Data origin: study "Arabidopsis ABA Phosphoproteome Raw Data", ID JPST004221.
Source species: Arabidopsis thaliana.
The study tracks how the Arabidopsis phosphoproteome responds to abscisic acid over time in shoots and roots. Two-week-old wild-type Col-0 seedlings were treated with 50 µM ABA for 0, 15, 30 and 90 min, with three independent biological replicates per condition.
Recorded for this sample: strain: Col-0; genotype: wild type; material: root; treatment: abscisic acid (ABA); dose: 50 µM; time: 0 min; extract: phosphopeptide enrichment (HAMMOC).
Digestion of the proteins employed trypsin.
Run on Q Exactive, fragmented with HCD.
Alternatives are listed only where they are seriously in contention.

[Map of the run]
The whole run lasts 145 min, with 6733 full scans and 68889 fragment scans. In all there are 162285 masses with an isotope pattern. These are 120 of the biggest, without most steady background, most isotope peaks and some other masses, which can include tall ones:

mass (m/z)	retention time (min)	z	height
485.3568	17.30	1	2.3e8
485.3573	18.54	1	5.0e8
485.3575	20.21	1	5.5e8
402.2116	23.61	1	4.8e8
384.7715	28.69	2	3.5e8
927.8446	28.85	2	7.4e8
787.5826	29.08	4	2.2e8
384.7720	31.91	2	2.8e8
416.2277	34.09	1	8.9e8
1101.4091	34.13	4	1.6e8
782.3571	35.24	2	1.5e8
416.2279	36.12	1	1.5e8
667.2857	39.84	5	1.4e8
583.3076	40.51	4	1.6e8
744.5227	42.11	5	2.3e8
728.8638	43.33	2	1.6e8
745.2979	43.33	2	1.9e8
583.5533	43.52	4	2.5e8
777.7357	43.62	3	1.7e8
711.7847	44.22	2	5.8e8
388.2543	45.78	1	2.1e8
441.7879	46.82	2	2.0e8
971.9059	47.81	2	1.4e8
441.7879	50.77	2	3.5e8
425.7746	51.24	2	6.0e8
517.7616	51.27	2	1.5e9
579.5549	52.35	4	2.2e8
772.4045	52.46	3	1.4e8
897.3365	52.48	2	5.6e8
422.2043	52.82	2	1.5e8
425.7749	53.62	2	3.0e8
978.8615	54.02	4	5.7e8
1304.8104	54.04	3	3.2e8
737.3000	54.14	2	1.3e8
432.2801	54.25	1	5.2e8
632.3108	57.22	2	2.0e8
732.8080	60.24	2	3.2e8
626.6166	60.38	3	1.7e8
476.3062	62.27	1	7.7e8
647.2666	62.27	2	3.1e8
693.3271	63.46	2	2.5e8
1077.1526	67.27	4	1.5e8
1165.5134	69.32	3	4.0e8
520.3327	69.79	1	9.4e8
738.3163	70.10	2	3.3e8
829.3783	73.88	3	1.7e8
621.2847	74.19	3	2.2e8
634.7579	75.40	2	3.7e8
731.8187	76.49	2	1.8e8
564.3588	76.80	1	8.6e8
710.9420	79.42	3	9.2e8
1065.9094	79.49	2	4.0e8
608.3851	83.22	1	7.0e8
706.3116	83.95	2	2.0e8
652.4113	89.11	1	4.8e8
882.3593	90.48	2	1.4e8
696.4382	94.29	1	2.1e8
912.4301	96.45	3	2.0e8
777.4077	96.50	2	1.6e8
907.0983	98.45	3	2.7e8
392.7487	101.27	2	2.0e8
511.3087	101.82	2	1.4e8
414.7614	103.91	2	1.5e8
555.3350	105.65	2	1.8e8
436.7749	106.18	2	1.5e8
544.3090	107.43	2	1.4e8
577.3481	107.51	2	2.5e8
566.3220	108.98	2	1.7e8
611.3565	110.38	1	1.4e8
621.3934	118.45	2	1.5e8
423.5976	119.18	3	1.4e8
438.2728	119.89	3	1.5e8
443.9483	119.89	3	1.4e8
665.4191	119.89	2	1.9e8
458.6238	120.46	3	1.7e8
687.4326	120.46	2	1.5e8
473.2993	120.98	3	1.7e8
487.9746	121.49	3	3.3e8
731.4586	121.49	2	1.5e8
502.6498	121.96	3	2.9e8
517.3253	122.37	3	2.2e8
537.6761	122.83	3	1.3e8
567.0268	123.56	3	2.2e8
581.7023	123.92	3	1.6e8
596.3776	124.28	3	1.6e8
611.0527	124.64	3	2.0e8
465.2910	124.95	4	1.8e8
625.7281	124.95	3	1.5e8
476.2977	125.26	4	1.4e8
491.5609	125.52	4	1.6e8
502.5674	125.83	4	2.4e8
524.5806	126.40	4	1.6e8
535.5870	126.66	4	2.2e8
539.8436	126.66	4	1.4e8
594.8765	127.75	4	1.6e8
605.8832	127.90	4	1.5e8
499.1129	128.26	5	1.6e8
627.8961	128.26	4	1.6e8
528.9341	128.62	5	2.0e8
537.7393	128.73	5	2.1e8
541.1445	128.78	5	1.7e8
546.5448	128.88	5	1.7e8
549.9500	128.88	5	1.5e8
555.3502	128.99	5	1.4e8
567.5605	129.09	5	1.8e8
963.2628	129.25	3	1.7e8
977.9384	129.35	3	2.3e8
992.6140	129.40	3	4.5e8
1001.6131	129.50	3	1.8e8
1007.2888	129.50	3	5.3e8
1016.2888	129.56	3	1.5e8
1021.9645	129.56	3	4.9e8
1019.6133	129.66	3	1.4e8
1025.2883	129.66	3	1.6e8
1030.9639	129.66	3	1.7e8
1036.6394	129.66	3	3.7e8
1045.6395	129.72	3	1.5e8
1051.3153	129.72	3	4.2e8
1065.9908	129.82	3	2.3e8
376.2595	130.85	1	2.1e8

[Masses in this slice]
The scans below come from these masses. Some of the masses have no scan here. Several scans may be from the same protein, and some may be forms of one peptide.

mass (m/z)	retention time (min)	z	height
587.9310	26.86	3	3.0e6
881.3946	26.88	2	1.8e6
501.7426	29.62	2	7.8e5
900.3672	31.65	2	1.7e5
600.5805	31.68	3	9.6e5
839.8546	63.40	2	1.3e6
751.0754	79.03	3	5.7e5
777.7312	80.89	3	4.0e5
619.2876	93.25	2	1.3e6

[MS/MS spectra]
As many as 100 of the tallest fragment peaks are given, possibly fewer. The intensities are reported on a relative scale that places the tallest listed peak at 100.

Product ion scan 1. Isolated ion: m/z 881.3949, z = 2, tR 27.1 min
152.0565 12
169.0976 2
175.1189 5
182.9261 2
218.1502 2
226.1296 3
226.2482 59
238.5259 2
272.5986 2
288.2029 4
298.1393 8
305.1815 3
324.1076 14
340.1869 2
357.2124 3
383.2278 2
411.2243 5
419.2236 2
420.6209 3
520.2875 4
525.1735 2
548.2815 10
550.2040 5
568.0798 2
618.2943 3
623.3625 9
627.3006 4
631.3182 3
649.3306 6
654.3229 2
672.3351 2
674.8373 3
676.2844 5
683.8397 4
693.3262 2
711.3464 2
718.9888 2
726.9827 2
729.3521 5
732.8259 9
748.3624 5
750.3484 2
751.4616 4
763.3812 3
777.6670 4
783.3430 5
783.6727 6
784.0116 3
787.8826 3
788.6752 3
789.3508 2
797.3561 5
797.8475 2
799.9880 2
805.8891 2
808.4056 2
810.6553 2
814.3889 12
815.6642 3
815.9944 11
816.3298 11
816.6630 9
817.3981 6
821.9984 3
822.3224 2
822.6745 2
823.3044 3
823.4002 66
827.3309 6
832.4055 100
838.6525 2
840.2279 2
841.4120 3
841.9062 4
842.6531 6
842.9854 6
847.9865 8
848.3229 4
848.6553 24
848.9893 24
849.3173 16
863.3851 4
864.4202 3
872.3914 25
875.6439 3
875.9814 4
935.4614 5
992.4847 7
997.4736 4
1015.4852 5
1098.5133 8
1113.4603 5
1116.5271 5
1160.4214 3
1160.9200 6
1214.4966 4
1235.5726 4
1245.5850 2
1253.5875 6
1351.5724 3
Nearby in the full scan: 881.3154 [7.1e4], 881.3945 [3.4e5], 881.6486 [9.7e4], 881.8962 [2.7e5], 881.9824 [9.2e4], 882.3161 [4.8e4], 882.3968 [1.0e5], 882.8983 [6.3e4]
Best candidate: APELHTGGTAGPSS(ph)NSAK, low, 55% / APELHTGGTAGPS(ph)SNSAK, low, 45%
Positional isomers that this scan does not fully resolve.
Protein: Mitochondrial import receptor subunit TOM20-4 (TOM20-4, P82805)
Interpreted peaks for the first candidate: y2 at 218.1502 | y3 at 305.1815 | y4 at 419.2236 | y8 at 827.3309 | y12 at 1113.4603 | y13 at 1214.4966 | y14 at 1351.5724 | y14(2+) at 676.2844 | y15(2+) at 732.8259 | y16(2+) at 797.3561 | b2 at 169.0976 | b3 at 298.1393 | b4 at 411.2243 | b5 at 548.2815 | b6 at 649.3306 | b8 at 763.3812 | b9 at 864.4202 | b10 at 935.4614 | b11 at 992.4847 | y7-H3PO4 at 672.3351 | y8-H3PO4 at 729.3521 | y12-H3PO4 at 1015.4852 | y13-H3PO4 at 1116.5271 | y14-H3PO4 at 1253.5875 | y14-H3PO4(2+) at 627.3006 | y15-H3PO4(2+) at 683.8397 | y16-H3PO4(2+) at 748.3624 | b6-H2O at 631.3182 | b14-H3PO4 at 1245.5850 | a4 at 383.2278 | a5 at 520.2875 | parent-H3PO4(2+) at 832.4055 | parent-H2O(2+) at 872.3914 | int PEL at 340.1869

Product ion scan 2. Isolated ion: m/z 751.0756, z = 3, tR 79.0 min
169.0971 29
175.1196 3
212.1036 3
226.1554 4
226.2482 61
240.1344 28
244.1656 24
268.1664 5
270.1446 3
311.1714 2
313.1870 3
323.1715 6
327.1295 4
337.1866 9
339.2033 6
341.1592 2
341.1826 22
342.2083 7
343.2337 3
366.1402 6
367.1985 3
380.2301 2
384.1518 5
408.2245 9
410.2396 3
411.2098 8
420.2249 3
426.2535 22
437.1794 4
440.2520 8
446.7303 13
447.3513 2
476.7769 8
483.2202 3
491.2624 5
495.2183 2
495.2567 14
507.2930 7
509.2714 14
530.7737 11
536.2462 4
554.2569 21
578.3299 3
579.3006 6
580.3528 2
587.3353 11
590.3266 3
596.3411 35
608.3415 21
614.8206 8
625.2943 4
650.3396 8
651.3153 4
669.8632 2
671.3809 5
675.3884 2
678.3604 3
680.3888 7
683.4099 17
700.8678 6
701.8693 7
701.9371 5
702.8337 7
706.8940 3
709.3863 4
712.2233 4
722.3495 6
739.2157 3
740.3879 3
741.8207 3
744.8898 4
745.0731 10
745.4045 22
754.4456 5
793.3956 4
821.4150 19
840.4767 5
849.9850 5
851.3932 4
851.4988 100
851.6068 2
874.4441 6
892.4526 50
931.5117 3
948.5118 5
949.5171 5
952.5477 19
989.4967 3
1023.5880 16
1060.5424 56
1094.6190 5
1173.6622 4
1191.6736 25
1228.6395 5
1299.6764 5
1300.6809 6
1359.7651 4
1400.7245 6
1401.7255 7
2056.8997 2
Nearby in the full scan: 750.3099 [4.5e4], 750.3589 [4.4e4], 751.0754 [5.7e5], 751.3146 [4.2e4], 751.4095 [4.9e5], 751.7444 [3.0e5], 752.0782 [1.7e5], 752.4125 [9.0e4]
Best candidate: GPGGDVAPVAAPAPAATPAPTAAVPK, fairly high, 85% / PGGGDVAPVAAPAPAATPAPTAAVPK, very low, 10%
Two adjacent residues could be the other way round.
Protein: Large ribosomal subunit protein eL19x (RPL19A, Q9SRX2)
Interpreted peaks for the first candidate: y2 at 244.1656 | y3 at 343.2337 | y7 at 683.4099 | y7(2+) at 342.2083 | y8 at 754.4456 | y9 at 851.4988 | y9(2+) at 426.2535 | y10 at 952.5477 | y10(2+) at 476.7769 | y11 at 1023.5880 | y12 at 1094.6190 | y13 at 1191.6736 | y13(2+) at 596.3411 | y15 at 1359.7651 | y15(2+) at 680.3888 | b3 at 212.1036 | b5 at 384.1518 | b6 at 483.2202 | b7 at 554.2569 | b8 at 651.3153 | b10 at 821.4150 | b11 at 892.4526 | b12 at 989.4967 | b13 at 1060.5424 | b15 at 1228.6395 | b16 at 1299.6764 | b17 at 1400.7245 | y2-H2O at 226.1554 | y13-H2O at 1173.6622 | y13-H2O(2+) at 587.3353 | y15-H2O(2+) at 671.3809 | y16-H2O(2+) at 706.8940 | y19-H2O(2+) at 840.4767 | b5-H2O at 366.1402 | b7-H2O at 536.2462 | b11-H2O at 874.4441 | parent-H2O(3+) at 745.0731 | parent-NH3(3+) at 745.4045 | int AP at 169.0971 | int AAP at 240.1344 | int VAP at 268.1664 | int ATP at 270.1446 | int AAPA at 311.1714 | int PGGD at 327.1295 | int APAP at 337.1866 | int APVA at 339.2033 | int PAAT at 341.1826 | int TPAP at 367.1985 | int PAPAA at 408.2245 | int PTAAV at 440.2520 | int PVAAPA at 507.2930 | int PAPAAT at 509.2714 | b16 iso1 at 1300.6809 | b17 iso1 at 1401.7255

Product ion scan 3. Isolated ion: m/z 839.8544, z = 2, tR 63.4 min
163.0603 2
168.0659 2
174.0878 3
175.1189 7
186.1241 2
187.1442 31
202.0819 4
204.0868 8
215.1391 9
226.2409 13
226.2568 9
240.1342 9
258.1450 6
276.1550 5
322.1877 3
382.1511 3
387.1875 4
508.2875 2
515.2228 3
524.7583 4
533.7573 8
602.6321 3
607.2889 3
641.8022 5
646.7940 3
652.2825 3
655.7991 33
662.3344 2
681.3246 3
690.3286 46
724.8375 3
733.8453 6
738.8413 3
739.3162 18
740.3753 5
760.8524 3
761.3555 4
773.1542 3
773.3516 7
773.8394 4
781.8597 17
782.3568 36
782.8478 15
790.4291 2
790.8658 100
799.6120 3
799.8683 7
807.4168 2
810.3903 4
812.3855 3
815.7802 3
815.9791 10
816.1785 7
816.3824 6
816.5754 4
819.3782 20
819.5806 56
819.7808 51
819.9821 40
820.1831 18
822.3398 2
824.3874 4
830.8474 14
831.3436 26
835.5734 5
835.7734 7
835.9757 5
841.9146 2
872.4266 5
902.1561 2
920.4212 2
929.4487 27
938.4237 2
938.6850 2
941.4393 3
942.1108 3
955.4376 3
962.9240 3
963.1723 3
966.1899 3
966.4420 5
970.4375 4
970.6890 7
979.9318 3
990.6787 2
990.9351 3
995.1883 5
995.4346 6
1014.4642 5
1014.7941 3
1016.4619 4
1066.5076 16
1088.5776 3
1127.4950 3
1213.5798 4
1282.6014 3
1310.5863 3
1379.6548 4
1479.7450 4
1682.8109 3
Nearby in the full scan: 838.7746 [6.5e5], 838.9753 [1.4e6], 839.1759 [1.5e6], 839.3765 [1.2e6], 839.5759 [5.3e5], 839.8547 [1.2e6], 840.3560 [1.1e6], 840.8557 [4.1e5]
Best candidate: NSPS(ph)FHGGSGYSVFR, high, 99%
Protein: Calmodulin-binding protein 60 G (CBP60G, F4K2R6)
Interpreted peaks: y1 at 175.1189 | y2 at 322.1877 | y4 at 508.2875 | y8 at 872.4266 | y9 at 929.4487 | y10 at 1066.5076 | y10(2+) at 533.7573 | y11 at 1213.5798 | y11(2+) at 607.2889 | y13(2+) at 739.3162 | b2 at 202.0819 | y12-H3PO4 at 1282.6014 | y12-H3PO4(2+) at 641.8022 | y13-H3PO4 at 1379.6548 | y13-H3PO4(2+) at 690.3286 | y14-H3PO4(2+) at 733.8453 | b5-H3PO4 at 515.2228 | b6-H3PO4 at 652.2825 | a2 at 174.0878 | parent-H3PO4(2+) at 790.8658 | parent-H2O(2+) at 830.8474 | parent-NH3(2+) at 831.3436

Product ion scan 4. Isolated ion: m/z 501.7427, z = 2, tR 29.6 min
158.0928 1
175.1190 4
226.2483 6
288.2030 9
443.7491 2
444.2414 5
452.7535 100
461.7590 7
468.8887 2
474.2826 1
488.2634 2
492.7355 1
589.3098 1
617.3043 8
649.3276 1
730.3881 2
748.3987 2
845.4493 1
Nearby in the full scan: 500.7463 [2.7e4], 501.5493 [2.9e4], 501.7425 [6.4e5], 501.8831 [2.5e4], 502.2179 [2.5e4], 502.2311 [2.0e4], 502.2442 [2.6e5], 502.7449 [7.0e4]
Best candidate: RVYS(ph)EIR, fairly high, 90%
Protein: AT4g30010/F6G3_40 (At4g30010, Q9SZV4)
Interpreted peaks: y1 at 175.1190 | y2 at 288.2030 | y1-NH3 at 158.0928 | y5-H3PO4 at 649.3276 | y6-H3PO4 at 748.3987 | b4-H3PO4 at 488.2634 | b5-H3PO4 at 617.3043 | b6-H3PO4 at 730.3881 | parent-H3PO4(2+) at 452.7535 | parent-H2O(2+) at 492.7355

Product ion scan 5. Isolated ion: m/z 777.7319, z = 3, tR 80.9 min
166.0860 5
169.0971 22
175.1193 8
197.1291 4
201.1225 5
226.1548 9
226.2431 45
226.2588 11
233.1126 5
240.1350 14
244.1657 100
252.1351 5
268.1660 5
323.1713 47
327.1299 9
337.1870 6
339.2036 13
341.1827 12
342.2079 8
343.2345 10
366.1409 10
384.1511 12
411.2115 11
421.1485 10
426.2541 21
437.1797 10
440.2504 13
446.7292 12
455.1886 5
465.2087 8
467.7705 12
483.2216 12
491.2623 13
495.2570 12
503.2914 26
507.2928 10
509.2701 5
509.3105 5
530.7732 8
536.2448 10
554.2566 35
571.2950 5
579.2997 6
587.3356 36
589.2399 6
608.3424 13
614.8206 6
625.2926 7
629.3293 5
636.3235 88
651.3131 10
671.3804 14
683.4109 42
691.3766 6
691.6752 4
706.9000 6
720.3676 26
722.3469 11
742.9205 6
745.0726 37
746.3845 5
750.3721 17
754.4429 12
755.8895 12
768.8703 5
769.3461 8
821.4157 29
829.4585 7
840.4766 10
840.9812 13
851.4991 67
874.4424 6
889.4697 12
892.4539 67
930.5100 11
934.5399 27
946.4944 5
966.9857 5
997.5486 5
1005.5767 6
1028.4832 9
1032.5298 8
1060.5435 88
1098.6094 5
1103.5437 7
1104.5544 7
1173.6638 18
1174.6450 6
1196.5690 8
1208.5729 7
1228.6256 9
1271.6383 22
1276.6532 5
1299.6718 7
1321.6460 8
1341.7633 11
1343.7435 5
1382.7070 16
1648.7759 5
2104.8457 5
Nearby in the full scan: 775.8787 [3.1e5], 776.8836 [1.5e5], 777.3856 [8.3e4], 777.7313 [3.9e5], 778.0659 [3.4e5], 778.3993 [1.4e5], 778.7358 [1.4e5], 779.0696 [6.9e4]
Against scan 2, this peptide measures about 79.97 Da heavier. Shared peaks include scan 2's b16, y2, y3, y7, y7(2+), y8, y9 and y9(2+). Moved by the same mass, divided by the ion's charge: that scan's y11 to 1103.5437, y13 to 1271.6383, y13(2+) to 636.3235, y15(2+) to 720.3676.
Best candidate: GPGGDVAPVAAPAPAAT(ph)PAPTAAVPK, high, 98%
Protein: Large ribosomal subunit protein eL19x (RPL19A, Q9SRX2)
Interpreted peaks: y2 at 244.1657 | y3 at 343.2345 | y7 at 683.4109 | y7(2+) at 342.2079 | y8 at 754.4429 | y9 at 851.4991 | y9(2+) at 426.2541 | y11 at 1103.5437 | y13 at 1271.6383 | y13(2+) at 636.3235 | y15(2+) at 720.3676 | y16(2+) at 755.8895 | y19(2+) at 889.4697 | b5 at 384.1511 | b6 at 483.2216 | b7 at 554.2566 | b8 at 651.3131 | b9 at 750.3721 | b10 at 821.4157 | b11 at 892.4539 | b13 at 1060.5435 | b15 at 1228.6256 | b16 at 1299.6718 | b19 at 1648.7759 | y2-H2O at 226.1548 | y10-H3PO4 at 934.5399 | y10-H3PO4(2+) at 467.7705 | y11-H3PO4 at 1005.5767 | y11-H3PO4(2+) at 503.2914 | y13-H3PO4 at 1173.6638 | y13-H3PO4(2+) at 587.3356 | y15-H3PO4 at 1341.7633 | y15-H3PO4(2+) at 671.3804 | y16-H3PO4(2+) at 706.9000 | y19-H3PO4(2+) at 840.4766 | b5-H2O at 366.1409 | b6-H2O at 465.2087 | b7-H2O at 536.2448 | b11-H2O at 874.4424 | b17-H3PO4 at 1382.7070 | parent-H3PO4(3+) at 745.0726 | int AP at 169.0971 | int PV at 197.1291 | int AAP at 240.1350 | int VAP at 268.1660 | int PGGD at 327.1299 | int APAP at 337.1870 | int APVA at 339.2036 | int APTA at 341.1827 | int PAAT(ph) at 421.1485 | int PTAAV at 440.2504 | int PVAAPA at 507.2928 | int PAPTAA at 509.2701 | int PAPAAT(ph) at 589.2399 | y19-H3PO4(2+) iso1 at 840.9812 | y11 iso1 at 1104.5544

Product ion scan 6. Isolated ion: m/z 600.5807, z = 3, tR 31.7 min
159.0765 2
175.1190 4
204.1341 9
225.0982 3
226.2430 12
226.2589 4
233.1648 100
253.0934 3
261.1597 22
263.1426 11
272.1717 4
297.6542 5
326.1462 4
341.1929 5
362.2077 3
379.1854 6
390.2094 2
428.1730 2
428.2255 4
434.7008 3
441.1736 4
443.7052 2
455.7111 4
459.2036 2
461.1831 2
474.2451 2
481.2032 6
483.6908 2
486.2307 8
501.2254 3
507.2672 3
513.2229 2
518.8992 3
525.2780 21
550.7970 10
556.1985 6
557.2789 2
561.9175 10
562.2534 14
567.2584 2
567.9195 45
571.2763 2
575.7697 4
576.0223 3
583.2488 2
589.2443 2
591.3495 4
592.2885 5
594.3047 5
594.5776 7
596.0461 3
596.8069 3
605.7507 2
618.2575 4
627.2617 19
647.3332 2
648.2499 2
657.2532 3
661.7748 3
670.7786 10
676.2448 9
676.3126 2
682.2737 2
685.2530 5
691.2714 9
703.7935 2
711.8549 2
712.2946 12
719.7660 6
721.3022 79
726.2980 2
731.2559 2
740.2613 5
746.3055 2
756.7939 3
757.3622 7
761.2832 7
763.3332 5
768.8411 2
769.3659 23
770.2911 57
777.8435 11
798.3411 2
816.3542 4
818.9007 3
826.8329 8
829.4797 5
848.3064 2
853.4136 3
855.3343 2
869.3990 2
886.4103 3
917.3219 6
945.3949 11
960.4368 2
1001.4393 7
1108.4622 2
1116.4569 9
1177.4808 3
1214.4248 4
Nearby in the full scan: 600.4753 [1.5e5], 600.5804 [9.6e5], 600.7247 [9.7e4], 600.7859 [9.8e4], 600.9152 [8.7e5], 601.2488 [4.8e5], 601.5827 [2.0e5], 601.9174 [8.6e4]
Best candidate: FITSHDDEYS(ph)PSHGK, high, 99%
Protein: Uncharacterized protein (AN1_LOCUS14786, A0A654FEM8)
Interpreted peaks: y2 at 204.1341 | y3 at 341.1929 | y4 at 428.2255 | y5 at 525.2780 | y5(2+) at 263.1426 | y7 at 855.3343 | y7(2+) at 428.1730 | y10 at 1214.4248 | y11(2+) at 676.2448 | y12(2+) at 719.7660 | y13(2+) at 770.2911 | y14(2+) at 826.8329 | b2 at 261.1597 | b3 at 362.2077 | b7 at 816.3542 | b8 at 945.3949 | b9 at 1108.4622 | y5-H2O at 507.2672 | y6-H3PO4 at 594.3047 | y6-H3PO4(2+) at 297.6542 | y7-H3PO4 at 757.3622 | y7-H3PO4(2+) at 379.1854 | y8-H3PO4 at 886.4103 | y8-H3PO4(2+) at 443.7052 | y8-H2O(2+) at 483.6908 | y9-H3PO4 at 1001.4393 | y10-H3PO4 at 1116.4569 | y11-H3PO4(2+) at 627.2617 | y12-H3PO4(2+) at 670.7786 | y13-H3PO4(2+) at 721.3022 | y13-H2O(2+) at 761.2832 | y14-H3PO4(2+) at 777.8435 | b7-H2O at 798.3411 | b10-H3PO4 at 1177.4808 | b10-H3PO4(2+) at 589.2443 | a2 at 233.1648 | parent-H3PO4(3+) at 567.9195 | parent-H2O(3+) at 594.5776 | int SH at 225.0982 | int HD at 253.0934 | int TSH at 326.1462 | int TSHD at 441.1736

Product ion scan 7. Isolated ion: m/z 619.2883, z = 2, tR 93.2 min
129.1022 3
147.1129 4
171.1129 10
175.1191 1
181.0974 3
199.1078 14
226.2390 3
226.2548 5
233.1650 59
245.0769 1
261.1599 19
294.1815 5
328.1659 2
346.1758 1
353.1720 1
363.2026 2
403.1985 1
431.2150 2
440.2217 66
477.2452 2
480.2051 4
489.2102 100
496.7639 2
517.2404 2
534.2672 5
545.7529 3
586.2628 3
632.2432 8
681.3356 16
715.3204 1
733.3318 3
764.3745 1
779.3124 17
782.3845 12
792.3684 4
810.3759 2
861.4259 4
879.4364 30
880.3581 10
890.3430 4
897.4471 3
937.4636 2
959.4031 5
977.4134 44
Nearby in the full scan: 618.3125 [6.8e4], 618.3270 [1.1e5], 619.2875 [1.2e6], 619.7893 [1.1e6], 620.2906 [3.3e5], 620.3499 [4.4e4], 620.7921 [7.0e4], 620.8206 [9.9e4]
Best candidate: FLPTFGNS(ph)FK, high, 99%
Protein: Calmodulin-binding protein 60 G (CBP60G, F4K2R6)
Interpreted peaks: y1 at 147.1129 | y2 at 294.1815 | y5 at 632.2432 | y6 at 779.3124 | y7 at 880.3581 | y8 at 977.4134 | y8(2+) at 489.2102 | y9(2+) at 545.7529 | b2 at 261.1599 | y1-H2O at 129.1022 | y3-H3PO4 at 363.2026 | y4-H3PO4 at 477.2452 | y5-H3PO4 at 534.2672 | y6-H3PO4 at 681.3356 | y7-H3PO4 at 782.3845 | y8-H3PO4 at 879.4364 | y8-H2O at 959.4031 | y8-H3PO4(2+) at 440.2217 | y8-H2O(2+) at 480.2051 | y9-H3PO4(2+) at 496.7639 | a2 at 233.1650 | int PT-CO at 171.1129 | int PT-H2O at 181.0974 | int PT at 199.1078 | int PTF-H2O at 328.1659 | int PTF at 346.1758 | int PTFG at 403.1985 | int PTFGN at 517.2404

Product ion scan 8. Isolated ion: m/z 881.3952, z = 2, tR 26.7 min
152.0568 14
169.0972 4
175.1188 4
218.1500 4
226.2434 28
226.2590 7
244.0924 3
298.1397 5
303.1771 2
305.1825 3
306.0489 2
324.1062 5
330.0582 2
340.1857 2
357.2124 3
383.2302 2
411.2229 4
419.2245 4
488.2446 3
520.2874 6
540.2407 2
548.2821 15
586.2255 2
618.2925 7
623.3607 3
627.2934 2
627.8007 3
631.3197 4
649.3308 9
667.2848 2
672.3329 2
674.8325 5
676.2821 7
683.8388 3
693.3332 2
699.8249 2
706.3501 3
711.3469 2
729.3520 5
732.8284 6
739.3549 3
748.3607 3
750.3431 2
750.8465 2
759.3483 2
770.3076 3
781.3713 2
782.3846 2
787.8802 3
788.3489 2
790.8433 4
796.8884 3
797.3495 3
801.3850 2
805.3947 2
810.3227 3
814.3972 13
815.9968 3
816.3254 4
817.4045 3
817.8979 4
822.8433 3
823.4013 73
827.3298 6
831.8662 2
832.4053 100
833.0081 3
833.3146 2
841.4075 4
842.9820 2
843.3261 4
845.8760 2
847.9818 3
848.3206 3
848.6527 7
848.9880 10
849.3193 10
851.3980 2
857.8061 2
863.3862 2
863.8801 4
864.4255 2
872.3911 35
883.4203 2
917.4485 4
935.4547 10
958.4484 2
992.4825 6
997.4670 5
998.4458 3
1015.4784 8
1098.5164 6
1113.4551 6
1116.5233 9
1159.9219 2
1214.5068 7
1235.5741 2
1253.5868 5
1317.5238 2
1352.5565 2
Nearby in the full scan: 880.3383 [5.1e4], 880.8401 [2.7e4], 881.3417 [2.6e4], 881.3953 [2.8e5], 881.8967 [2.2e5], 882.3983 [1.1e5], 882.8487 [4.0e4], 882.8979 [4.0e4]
Best candidate: APELHTGGTAGPSS(ph)NSAK, fairly high, 90% / APELHTGGTAGPS(ph)SNSAK, very low, 5%
Positional isomers that this scan does not fully resolve.
Protein: Mitochondrial import receptor subunit TOM20-4 (TOM20-4, P82805)
Interpreted peaks for the first candidate: y2 at 218.1500 | y3 at 305.1825 | y4 at 419.2245 | y5 at 586.2255 | y7 at 770.3076 | y8 at 827.3298 | y12 at 1113.4551 | y13 at 1214.5068 | y14(2+) at 676.2821 | y15(2+) at 732.8284 | y16(2+) at 797.3495 | y17(2+) at 845.8760 | b2 at 169.0972 | b3 at 298.1397 | b4 at 411.2229 | b5 at 548.2821 | b6 at 649.3308 | b7 at 706.3501 | b9 at 864.4255 | b10 at 935.4547 | b11 at 992.4825 | y5-H3PO4 at 488.2446 | y7-H3PO4 at 672.3329 | y8-H3PO4 at 729.3520 | y12-H3PO4 at 1015.4784 | y13-H3PO4 at 1116.5233 | y14-H3PO4 at 1253.5868 | y14-H3PO4(2+) at 627.2934 | y14-H2O(2+) at 667.2848 | y15-H3PO4(2+) at 683.8388 | y16-H3PO4(2+) at 748.3607 | y16-H2O(2+) at 788.3489 | y17-H3PO4(2+) at 796.8884 | b6-H2O at 631.3197 | b10-H2O at 917.4485 | b17-H3PO4(2+) at 759.3483 | a4 at 383.2302 | a5 at 520.2874 | parent-H3PO4(2+) at 832.4053 | parent-H2O(2+) at 872.3911 | int PEL at 340.1857 | y14-H3PO4(2+) iso1 at 627.8007

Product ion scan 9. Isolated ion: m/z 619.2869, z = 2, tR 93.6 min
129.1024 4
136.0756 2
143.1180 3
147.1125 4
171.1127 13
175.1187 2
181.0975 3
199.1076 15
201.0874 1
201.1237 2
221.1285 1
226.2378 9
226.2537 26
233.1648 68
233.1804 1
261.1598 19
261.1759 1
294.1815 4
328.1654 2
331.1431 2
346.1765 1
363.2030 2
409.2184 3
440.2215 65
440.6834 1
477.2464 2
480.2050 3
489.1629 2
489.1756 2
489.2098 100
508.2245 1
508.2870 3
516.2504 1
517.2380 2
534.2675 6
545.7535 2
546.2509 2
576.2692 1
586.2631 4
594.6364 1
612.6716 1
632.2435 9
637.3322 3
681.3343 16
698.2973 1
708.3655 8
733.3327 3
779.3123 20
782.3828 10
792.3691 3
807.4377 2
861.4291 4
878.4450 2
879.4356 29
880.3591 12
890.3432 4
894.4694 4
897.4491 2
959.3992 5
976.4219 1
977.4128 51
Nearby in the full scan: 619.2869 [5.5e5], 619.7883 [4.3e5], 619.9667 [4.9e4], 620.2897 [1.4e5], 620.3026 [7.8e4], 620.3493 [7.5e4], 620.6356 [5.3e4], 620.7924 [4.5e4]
The same precursor as scan 7 and at about the same time. Shared peaks include that scan's y1, y2, y5, y6, y7, y8, y8(2+) and y9(2+).
Best candidate: FLPTFGNS(ph)FK, high, 99%
Protein: Calmodulin-binding protein 60 G (CBP60G, F4K2R6)
Interpreted peaks: y1 at 147.1125 | y2 at 294.1815 | y5 at 632.2435 | y6 at 779.3123 | y7 at 880.3591 | y7(2+) at 440.6834 | y8 at 977.4128 | y8(2+) at 489.2098 | y9(2+) at 545.7535 | b2 at 261.1598 | y1-H2O at 129.1024 | y3-H3PO4 at 363.2030 | y4-H3PO4 at 477.2464 | y5-H3PO4 at 534.2675 | y6-H3PO4 at 681.3343 | y7-H3PO4 at 782.3828 | y8-H3PO4 at 879.4356 | y8-H2O at 959.3992 | y8-H3PO4(2+) at 440.2215 | y8-H2O(2+) at 480.2050 | a2 at 233.1648 | int PT-CO at 171.1127 | int PT-H2O at 181.0975 | int PT at 199.1076 | int PTF-H2O at 328.1654 | int PTF at 346.1765 | int PTFGN at 517.2380 | y9(2+) iso1 at 546.2509

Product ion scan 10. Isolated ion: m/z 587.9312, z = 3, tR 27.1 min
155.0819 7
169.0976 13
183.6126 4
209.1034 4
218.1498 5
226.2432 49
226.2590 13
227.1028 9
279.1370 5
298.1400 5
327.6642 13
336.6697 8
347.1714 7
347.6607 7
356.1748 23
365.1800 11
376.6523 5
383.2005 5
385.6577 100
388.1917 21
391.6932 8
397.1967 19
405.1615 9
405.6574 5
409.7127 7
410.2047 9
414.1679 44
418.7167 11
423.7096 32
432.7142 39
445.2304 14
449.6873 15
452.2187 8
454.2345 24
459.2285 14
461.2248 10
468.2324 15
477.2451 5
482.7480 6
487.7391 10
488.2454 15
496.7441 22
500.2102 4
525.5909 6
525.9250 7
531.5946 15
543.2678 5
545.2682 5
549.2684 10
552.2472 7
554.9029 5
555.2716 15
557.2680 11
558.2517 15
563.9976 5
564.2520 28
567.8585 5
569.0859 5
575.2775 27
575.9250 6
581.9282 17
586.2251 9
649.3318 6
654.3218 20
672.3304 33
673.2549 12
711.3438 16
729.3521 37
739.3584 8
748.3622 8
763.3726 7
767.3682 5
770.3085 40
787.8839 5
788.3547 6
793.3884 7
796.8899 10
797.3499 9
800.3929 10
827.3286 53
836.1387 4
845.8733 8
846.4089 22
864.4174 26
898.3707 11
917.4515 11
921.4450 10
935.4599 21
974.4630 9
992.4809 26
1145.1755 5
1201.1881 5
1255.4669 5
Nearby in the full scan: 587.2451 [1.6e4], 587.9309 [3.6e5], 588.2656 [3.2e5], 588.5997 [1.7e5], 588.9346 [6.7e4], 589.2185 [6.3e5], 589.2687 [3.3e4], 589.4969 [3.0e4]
The same neutral mass as scan 8, in a different charge state and at about the same time. A modification may sit on another residue here, which would move the fragments between the two sites. Shared peaks include scan 8's b10, b11, y2, y5, y7, y8, y16(2+) and y17(2+).
Best candidate: APELHTGGTAGPSSNS(ph)AK, fairly high, 85% / APELHTGGTAGPSS(ph)NSAK, very low, 10%
Positional isomers that this scan does not fully resolve.
Protein: Mitochondrial import receptor subunit TOM20-4 (TOM20-4, P82805)
Interpreted peaks for the first candidate: y2 at 218.1498 | y5 at 586.2251 | y6 at 673.2549 | y7 at 770.3085 | y7(2+) at 385.6577 | y8 at 827.3286 | y8(2+) at 414.1679 | y9 at 898.3707 | y9(2+) at 449.6873 | y10(2+) at 500.2102 | y16(2+) at 797.3499 | y17(2+) at 845.8733 | y17(3+) at 564.2520 | b2 at 169.0976 | b3 at 298.1400 | b6 at 649.3318 | b8 at 763.3726 | b9 at 864.4174 | b9(2+) at 432.7142 | b10 at 935.4599 | b10(2+) at 468.2324 | b11 at 992.4809 | b11(2+) at 496.7441 | b12(2+) at 545.2682 | y5-H3PO4 at 488.2454 | y6-H3PO4 at 575.2775 | y7-H3PO4 at 672.3304 | y7-H3PO4(2+) at 336.6697 | y7-H2O(2+) at 376.6523 | y8-H3PO4 at 729.3521 | y8-H3PO4(2+) at 365.1800 | y8-H2O(2+) at 405.1615 | y8-NH3(2+) at 405.6574 | y9-H3PO4 at 800.3929 | y16-H3PO4(2+) at 748.3622 | y17-H3PO4(2+) at 796.8899 | b9-H2O at 846.4089 | b9-H2O(2+) at 423.7096 | b10-H2O at 917.4515 | b10-H2O(2+) at 459.2285 | b11-H2O at 974.4630 | b11-H2O(2+) at 487.7391 | parent-H3PO4(3+) at 555.2716 | parent-H2O(3+) at 581.9282 | int GP at 155.0819 | int PE at 227.1028 | int PELH at 477.2451

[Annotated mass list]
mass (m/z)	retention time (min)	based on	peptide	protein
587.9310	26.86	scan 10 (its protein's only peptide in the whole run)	APELHTGGTAGPSSNS(ph)AK (site uncertain)	TOM20-4 (rests on one peptide)
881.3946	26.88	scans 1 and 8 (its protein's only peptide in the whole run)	APELHTGGTAGPSS(ph)NSAK (site uncertain)	TOM20-4 (rests on one peptide)
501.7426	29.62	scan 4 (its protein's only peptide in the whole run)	RVYS(ph)EIR	AT4g30010/F6G3_40 (Q9SZV4) (rests on one peptide)
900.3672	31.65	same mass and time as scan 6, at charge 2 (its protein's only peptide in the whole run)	FITSHDDEYS(ph)PSHGK	Uncharacterized protein (A0A654FEM8) (rests on one peptide)
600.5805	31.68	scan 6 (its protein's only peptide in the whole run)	FITSHDDEYS(ph)PSHGK	Uncharacterized protein (A0A654FEM8) (rests on one peptide)
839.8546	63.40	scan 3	NSPS(ph)FHGGSGYSVFR	CBP60G
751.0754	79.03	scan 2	GPGGDVAPVAAPAPAATPAPTAAVPK	RPL19A
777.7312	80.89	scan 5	GPGGDVAPVAAPAPAAT(ph)PAPTAAVPK	RPL19A
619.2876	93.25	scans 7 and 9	FLPTFGNS(ph)FK	CBP60G

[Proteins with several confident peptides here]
- Scans 3, 7 and 9: 2 peptides of Calmodulin-binding protein 60 G (CBP60G, F4K2R6). These scans cover residues 5-19 and 443-452 of its 563 residues.